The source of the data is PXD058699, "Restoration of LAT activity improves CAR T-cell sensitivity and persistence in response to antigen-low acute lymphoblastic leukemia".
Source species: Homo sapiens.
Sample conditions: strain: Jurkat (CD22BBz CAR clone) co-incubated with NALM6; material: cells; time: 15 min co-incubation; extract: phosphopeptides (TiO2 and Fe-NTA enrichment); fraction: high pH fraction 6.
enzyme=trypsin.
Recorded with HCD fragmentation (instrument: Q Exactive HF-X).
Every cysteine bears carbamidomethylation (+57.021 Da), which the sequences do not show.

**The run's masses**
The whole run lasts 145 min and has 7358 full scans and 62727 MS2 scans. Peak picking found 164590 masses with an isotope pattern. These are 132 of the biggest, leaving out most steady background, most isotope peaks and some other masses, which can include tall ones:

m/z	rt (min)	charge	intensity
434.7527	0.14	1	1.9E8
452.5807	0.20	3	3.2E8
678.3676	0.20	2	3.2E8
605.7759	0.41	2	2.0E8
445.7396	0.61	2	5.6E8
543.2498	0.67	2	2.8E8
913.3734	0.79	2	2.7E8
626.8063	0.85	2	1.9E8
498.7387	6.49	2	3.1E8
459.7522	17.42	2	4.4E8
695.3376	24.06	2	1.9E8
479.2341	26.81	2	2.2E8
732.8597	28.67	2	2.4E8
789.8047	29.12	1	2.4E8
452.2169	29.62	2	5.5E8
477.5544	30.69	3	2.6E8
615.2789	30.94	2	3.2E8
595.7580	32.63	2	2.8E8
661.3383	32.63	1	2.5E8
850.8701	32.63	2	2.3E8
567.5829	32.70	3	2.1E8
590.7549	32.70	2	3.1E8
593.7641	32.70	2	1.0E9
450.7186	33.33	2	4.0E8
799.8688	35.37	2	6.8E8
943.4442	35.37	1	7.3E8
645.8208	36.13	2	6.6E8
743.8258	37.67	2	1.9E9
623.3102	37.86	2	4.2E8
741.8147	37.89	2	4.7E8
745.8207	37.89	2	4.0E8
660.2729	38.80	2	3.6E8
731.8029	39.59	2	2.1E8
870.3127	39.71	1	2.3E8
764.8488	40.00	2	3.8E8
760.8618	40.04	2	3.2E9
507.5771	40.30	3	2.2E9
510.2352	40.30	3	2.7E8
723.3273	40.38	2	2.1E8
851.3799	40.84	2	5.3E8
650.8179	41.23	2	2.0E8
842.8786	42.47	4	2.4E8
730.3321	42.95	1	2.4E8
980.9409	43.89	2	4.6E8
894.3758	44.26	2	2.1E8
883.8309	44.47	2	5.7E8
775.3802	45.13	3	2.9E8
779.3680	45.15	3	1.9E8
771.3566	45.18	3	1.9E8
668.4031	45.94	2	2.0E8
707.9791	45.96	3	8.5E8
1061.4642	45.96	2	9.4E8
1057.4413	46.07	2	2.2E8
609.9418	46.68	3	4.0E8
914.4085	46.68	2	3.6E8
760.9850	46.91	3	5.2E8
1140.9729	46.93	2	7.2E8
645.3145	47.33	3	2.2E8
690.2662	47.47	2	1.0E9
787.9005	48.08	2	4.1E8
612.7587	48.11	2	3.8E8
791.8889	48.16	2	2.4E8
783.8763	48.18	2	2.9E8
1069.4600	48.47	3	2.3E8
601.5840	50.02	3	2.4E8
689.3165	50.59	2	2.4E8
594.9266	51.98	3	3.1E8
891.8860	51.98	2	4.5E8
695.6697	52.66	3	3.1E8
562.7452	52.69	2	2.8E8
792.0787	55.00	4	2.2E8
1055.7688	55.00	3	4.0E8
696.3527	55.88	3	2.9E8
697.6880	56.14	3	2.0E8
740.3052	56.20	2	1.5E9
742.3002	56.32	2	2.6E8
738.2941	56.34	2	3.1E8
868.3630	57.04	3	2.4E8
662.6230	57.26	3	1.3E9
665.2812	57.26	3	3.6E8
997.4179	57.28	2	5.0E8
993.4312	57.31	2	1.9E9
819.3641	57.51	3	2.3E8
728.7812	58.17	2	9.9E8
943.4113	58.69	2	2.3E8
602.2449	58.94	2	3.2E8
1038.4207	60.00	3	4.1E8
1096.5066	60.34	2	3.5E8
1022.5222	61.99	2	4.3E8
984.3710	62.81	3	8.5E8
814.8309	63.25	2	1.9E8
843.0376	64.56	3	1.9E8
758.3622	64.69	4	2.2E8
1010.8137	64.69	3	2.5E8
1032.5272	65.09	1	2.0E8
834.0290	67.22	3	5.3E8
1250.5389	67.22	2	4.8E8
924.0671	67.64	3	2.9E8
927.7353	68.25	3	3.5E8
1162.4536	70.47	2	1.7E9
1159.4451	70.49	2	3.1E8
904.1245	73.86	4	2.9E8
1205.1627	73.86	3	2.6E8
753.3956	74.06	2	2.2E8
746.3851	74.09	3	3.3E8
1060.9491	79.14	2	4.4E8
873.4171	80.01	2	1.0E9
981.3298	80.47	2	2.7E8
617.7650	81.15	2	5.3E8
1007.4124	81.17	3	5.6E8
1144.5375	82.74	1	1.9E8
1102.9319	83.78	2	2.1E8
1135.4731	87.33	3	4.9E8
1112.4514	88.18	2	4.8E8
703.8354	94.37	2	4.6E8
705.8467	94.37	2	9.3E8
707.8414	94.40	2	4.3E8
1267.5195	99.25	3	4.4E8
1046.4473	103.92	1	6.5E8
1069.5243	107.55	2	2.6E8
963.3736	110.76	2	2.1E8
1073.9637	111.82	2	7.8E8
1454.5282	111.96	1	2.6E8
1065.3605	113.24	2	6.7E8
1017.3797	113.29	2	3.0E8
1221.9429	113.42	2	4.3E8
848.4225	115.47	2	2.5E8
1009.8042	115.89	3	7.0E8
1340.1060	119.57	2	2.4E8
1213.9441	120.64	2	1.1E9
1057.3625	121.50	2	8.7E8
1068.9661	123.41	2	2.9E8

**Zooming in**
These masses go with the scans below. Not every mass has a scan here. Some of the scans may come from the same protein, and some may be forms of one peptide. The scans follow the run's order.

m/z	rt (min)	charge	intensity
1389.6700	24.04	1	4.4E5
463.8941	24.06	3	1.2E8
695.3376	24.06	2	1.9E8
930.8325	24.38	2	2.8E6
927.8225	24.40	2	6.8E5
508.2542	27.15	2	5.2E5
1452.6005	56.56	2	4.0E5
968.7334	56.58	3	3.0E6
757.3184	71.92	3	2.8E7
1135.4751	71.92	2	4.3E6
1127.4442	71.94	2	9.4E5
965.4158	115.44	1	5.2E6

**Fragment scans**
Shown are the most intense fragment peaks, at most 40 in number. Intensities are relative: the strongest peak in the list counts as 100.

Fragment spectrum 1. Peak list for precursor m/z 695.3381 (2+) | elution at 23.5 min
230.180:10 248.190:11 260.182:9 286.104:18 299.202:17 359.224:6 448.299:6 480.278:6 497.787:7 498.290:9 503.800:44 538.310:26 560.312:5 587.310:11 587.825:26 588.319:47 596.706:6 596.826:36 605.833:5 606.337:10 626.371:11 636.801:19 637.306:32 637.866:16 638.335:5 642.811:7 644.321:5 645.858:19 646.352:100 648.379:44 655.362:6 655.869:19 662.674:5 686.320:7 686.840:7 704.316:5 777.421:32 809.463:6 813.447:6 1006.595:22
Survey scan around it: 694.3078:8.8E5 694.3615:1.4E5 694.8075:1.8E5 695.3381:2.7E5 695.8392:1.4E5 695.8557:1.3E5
Interpretation: SES[Phospho]PK[Label:2H(4)]EPEQLR[Label:13C(6)]
Reliability: 65%
Annotated peaks:
646.352,parent-H3PO4 2+
648.379,y5
503.800,y8 2+
777.421,y6
538.310,y9-H3PO4 2+
1006.595,y8
286.104,b3-H3PO4
230.180,int PK[Label:2H(4)]
642.811,y10-H2O 2+
359.224,int PK[Label:2H(4)]E
644.321,b6-H3PO4

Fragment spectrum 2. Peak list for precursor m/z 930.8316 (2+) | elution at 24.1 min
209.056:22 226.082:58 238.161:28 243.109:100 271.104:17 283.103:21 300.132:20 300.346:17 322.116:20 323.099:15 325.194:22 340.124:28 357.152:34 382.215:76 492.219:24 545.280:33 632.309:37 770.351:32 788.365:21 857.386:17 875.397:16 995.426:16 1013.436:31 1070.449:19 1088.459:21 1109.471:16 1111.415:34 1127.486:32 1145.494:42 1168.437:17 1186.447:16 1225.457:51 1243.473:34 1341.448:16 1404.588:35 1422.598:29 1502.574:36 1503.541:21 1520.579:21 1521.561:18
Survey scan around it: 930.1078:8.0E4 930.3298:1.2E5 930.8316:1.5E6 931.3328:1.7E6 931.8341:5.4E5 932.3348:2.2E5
Interpretation: NQGGYGGS[Phospho]SSSS[Phospho]SYGSGR[Label:13C(6)]
Reliability: 35%
Other possibilities: NQGGYGGSS[Phospho]SSS[Phospho]SYGSGR[Label:13C(6)] 25%; NQGGYGGS[Phospho]SSS[Phospho]SSYGSGR[Label:13C(6)] 15%; NQGGYGGSS[Phospho]SS[Phospho]SSYGSGR[Label:13C(6)] 10%
Annotated peaks, taking the likeliest candidate:
243.109,b2
382.215,y4
226.082,b2-NH3
632.309,y6
357.152,b4
1243.473,y13-H3PO4
545.280,y5
238.161,y2
340.124,b4-NH3
325.194,y3
788.365,y8-H3PO4
1520.579,y16-H3PO4
283.103,b3-NH3
300.132,b3
875.397,y9-H3PO4
1341.448,y13
1186.447,y12-H3PO4

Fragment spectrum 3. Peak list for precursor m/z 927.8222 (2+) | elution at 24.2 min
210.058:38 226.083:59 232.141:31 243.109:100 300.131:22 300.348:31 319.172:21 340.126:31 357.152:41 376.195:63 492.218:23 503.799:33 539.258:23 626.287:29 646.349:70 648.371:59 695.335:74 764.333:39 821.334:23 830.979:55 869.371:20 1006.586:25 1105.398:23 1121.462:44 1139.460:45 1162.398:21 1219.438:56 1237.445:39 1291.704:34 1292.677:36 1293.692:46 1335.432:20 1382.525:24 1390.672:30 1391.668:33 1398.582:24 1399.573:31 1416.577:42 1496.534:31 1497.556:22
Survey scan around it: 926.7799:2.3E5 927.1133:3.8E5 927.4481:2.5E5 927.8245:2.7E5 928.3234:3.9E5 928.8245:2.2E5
Interpretation: NQGGYGGS[Phospho]SSSS[Phospho]SYGSGR
Reliability: 15%
Other possibilities: NQGGYGGSS[Phospho]SSS[Phospho]SYGSGR 15%; NQGGYGGSS[Phospho]S[Phospho]SSSYGSGR 15%; NQGGYGGS[Phospho]SSS[Phospho]SSYGSGR 15%
Annotated peaks, taking the likeliest candidate:
243.109,b2
376.195,y4
226.083,b2-NH3
357.152,b4
1237.445,y13-H3PO4
232.141,y2
340.126,b4-NH3
626.287,y6
539.258,y5
300.131,b3
319.172,y3
1335.432,y13
869.371,y9-H3PO4

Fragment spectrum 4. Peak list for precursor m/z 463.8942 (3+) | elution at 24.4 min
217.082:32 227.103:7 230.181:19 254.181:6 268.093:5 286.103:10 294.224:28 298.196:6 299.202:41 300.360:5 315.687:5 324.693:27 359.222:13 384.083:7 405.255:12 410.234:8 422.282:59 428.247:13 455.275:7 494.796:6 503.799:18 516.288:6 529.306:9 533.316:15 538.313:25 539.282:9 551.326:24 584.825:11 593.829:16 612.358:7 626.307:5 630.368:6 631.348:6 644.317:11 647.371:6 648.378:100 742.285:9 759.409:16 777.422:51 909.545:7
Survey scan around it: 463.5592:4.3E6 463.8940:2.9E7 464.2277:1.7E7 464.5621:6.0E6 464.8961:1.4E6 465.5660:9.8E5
Interpretation: SES[Phospho]PK[Label:2H(4)]EPEQLR[Label:13C(6)]
Reliability: 99%
Annotated peaks:
648.378,y5
422.282,y3
777.422,y6
217.082,b2
294.224,y2
324.693,y5 2+
538.313,y9-H3PO4 2+
551.326,y4
230.181,int PK[Label:2H(4)]
503.799,y8 2+
759.409,y6-H2O
533.316,y4-H2O
359.222,int PK[Label:2H(4)]E
405.255,y3-NH3
644.317,b6-H3PO4
286.103,b3-H3PO4
227.103,int EP
909.545,y7
455.275,y7 2+
384.083,b3
630.368,y5-H2O
631.348,y5-NH3
494.796,y8-H2O 2+
315.687,y5-H2O 2+

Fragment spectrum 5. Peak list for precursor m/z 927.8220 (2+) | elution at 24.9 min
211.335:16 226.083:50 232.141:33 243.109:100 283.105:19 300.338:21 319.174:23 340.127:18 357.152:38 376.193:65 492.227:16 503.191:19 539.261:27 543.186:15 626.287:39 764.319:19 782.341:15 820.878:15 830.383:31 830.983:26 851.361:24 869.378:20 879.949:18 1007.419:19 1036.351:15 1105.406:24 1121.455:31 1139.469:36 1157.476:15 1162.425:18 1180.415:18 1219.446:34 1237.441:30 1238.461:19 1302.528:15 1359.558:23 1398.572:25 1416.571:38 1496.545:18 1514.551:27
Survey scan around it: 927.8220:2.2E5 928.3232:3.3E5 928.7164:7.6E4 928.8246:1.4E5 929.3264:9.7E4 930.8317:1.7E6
Interpretation: NQGGYGGS[Phospho]SSSS[Phospho]SYGSGR
Reliability: 35%
Other possibilities: NQGGYGGSS[Phospho]SSS[Phospho]SYGSGR 20%; NQGGYGGS[Phospho]SSS[Phospho]SSYGSGR 15%; NQGGYGGSS[Phospho]SS[Phospho]SSYGSGR 10%
Annotated peaks, taking the likeliest candidate:
243.109,b2
376.193,y4
226.083,b2-NH3
626.287,y6
357.152,b4
232.141,y2
1237.441,y13-H3PO4
1514.551,y16-H3PO4
539.261,y5
319.174,y3
869.378,y9-H3PO4
503.191,b5-NH3
283.105,b3-NH3
1180.415,y12-H3PO4
340.127,b4-NH3
782.341,y8-H3PO4

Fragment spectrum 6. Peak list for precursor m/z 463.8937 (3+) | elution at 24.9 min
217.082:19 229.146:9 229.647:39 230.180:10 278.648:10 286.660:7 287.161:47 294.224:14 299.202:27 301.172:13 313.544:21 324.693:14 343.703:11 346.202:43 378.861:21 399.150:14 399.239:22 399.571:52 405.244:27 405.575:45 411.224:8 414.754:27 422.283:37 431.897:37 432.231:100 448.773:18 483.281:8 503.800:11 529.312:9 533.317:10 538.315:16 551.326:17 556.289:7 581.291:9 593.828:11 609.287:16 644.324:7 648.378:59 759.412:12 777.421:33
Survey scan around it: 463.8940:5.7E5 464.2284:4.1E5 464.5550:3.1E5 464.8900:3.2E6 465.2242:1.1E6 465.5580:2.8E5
Same precursor as scan 4 and at about the same time. Recurring here: that scan's b2, y2, y3, y4, y5, y5 2+, y6 and y8 2+.
Interpretation: SES[Phospho]PK[Label:2H(4)]EPEQLR[Label:13C(6)]
Reliability: 99%
Annotated peaks:
648.378,y5
422.283,y3
777.421,y6
217.082,b2
551.326,y4
538.315,y9-H3PO4 2+
294.224,y2
324.693,y5 2+
759.412,y6-H2O
503.800,y8 2+
533.317,y4-H2O
644.324,b6-H3PO4

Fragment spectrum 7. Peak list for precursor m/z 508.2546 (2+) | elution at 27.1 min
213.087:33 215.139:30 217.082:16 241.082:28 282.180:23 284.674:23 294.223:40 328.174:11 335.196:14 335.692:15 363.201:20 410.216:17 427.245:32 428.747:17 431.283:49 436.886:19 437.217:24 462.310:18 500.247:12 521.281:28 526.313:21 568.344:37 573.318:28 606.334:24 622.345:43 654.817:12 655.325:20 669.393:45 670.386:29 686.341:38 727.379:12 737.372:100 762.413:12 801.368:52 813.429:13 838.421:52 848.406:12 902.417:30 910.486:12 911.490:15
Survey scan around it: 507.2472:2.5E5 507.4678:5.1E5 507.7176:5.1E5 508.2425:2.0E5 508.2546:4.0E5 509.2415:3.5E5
Interpretation: LTDCVVM[Oxidation]R[Label:13C(6)]
Reliability: 99%
Annotated peaks:
737.372,y6-CH4SO
838.421,y7-CH4SO
801.368,y6
622.345,y5-CH4SO
686.341,y5
427.245,y3
215.139,b2
902.417,y7
526.313,y4
462.310,y4-CH4SO
410.216,y3-NH3
328.174,y2

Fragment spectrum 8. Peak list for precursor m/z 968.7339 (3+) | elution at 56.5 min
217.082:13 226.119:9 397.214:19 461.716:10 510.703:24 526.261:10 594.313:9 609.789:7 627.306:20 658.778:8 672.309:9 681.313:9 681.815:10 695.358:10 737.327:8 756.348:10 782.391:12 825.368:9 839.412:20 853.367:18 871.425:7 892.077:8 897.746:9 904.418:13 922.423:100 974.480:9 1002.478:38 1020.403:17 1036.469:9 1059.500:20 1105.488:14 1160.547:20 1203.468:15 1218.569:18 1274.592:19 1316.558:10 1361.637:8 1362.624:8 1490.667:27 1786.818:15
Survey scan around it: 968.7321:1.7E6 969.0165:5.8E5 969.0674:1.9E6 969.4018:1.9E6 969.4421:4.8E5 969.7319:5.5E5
Interpretation: R[Label:13C(6)]GPNYTSGYGTNSELS[Phospho]NPS[Phospho]ETESER[Label:13C(6)]
Reliability: 99%
Annotated peaks:
922.423,y8-H3PO4
1002.478,b9
1490.667,b14
510.703,y8 2+
839.412,b8
1059.500,b10
627.306,y5
1160.547,b11
397.214,y3
1274.592,b12
1020.403,y8
1786.818,b17-H3PO4
1203.468,y10-H3PO4
217.082,int SE
782.391,b7
1316.558,y11-H3PO4
526.261,y4
756.348,y6
461.716,y8-H3PO4 2+
695.358,b6
681.815,b13 2+ isotope
825.368,y7-H3PO4
681.313,b13 2+
1036.469,y9-H3PO4
974.480,a9
594.313,b5
672.309,b13-H2O 2+
737.327,b14-NH3 2+
1361.637,b13
658.778,y11-H3PO4 2+

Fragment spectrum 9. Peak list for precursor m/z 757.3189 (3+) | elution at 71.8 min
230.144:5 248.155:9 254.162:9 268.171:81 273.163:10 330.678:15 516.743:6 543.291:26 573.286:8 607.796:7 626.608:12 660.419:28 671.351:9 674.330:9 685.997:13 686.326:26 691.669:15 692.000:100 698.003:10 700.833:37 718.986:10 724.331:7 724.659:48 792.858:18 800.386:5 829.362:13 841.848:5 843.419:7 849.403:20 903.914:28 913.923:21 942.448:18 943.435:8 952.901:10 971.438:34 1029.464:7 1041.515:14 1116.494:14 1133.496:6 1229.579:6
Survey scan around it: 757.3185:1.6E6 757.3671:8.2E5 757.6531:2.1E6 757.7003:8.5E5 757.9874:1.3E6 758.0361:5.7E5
Interpretation: K[Label:2H(4)]DELS[Phospho]DWS[Phospho]LAGEDDR[Label:13C(6)]DSR[Label:13C(6)]
Reliability: 99%
Annotated peaks:
268.171,y2
724.659,parent-H3PO4 3+
700.833,y12-H3PO4 2+
330.678,y5 2+
273.163,y4 2+
952.901,b16-H3PO4 2+
248.155,b2
674.330,b6-H3PO4
943.435,y8-H2O
573.286,y10 2+
607.796,y11-H3PO4 2+
516.743,y9 2+
841.848,y14-H3PO4 2+
230.144,b2-H2O

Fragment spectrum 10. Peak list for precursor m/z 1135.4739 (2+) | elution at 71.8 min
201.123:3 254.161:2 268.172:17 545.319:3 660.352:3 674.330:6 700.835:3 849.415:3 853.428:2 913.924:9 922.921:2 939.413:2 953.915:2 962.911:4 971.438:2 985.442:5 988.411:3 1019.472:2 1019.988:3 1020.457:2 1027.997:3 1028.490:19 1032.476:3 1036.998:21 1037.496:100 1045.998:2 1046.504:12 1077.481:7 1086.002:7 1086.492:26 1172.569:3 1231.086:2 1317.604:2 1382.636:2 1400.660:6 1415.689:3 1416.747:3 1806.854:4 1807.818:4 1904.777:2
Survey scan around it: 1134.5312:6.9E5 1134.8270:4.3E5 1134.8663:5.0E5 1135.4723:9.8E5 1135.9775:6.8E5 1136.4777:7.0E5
Interpretation: K[Label:2H(4)]DELS[Phospho]DWS[Phospho]LAGEDDR[Label:13C(6)]DSR[Label:13C(6)]
Reliability: 90%
Annotated peaks:
1086.492,parent-H3PO4 2+
268.172,y2
674.330,b6-H3PO4
1400.660,y12-H3PO4
962.911,y16-H3PO4 2+
545.319,y4
660.352,y5
700.835,y12-H3PO4 2+
1032.476,y9
1904.777,b16-H3PO4

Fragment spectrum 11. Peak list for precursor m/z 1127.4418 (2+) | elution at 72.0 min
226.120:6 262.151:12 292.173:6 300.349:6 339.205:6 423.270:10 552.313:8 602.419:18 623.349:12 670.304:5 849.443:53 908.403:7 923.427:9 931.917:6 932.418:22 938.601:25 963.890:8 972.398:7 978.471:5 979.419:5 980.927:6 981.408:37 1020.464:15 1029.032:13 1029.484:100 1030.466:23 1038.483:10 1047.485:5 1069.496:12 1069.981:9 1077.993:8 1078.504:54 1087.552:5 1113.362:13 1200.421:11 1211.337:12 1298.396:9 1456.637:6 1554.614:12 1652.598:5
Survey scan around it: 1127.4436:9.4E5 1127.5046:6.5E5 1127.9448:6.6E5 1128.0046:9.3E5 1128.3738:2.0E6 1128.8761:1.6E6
Interpretation: KDELS[Phospho]DWSLAGEDDRDS[Phospho]R
Reliability: 30%
Other possibilities: KDELS[Phospho]DWS[Phospho]LAGEDDRDSR 15%; KDELSDWS[Phospho]LAGEDDRDS[Phospho]R 10%
Annotated peaks, taking the likeliest candidate:
226.120,b2-H2O
670.304,b6-H3PO4

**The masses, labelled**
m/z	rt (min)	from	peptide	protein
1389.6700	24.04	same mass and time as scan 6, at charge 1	SES[Phospho]PK[Label:2H(4)]EPEQLR[Label:13C(6)]	HNRNPA1 (or a close relative)
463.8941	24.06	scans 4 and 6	SES[Phospho]PK[Label:2H(4)]EPEQLR[Label:13C(6)]	HNRNPA1 (or a close relative)
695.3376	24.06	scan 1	SES[Phospho]PK[Label:2H(4)]EPEQLR[Label:13C(6)] (uncertain)	HNRNPA1 (or a close relative), if the peptide is right
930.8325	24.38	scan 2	NQGGYGGS[Phospho]SSSS[Phospho]SYGSGR[Label:13C(6)] (only a guess)	HNRNPA1 (or a close relative), if the peptide is right
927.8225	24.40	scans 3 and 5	NQGGYGGS[Phospho]SSSS[Phospho]SYGSGR (only a guess)	HNRNPA1 (or a close relative), if the peptide is right
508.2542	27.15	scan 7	LTDCVVM[Oxidation]R[Label:13C(6)]	HNRNPA1 (or a close relative)
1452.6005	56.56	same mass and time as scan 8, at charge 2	R[Label:13C(6)]GPNYTSGYGTNSELS[Phospho]NPS[Phospho]ETESER[Label:13C(6)]	FXR1
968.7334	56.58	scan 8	R[Label:13C(6)]GPNYTSGYGTNSELS[Phospho]NPS[Phospho]ETESER[Label:13C(6)]	FXR1
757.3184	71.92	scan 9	K[Label:2H(4)]DELS[Phospho]DWS[Phospho]LAGEDDR[Label:13C(6)]DSR[Label:13C(6)]	FXR1
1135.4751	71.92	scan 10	K[Label:2H(4)]DELS[Phospho]DWS[Phospho]LAGEDDR[Label:13C(6)]DSR[Label:13C(6)]	FXR1
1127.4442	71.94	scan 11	KDELS[Phospho]DWSLAGEDDRDS[Phospho]R (only a guess)	FXR1, if the peptide is right
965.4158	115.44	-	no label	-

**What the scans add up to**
- Scans 4, 6 and 7: 2 peptides of Heterogeneous nuclear ribonucleoprotein A1 (HNRNPA1, P09651). These scans cover residues 4-14 and 40-47 of its 372 residues. Each could also come from a close relative. Scans 1, 2, 3 and 5 may belong here too.
- Scans 8, 9 and 10: 2 peptides of RNA-binding protein FXR1 (FXR1, P51114). These scans cover residues 391-433 of its 621 residues. Scan 11 may belong here too.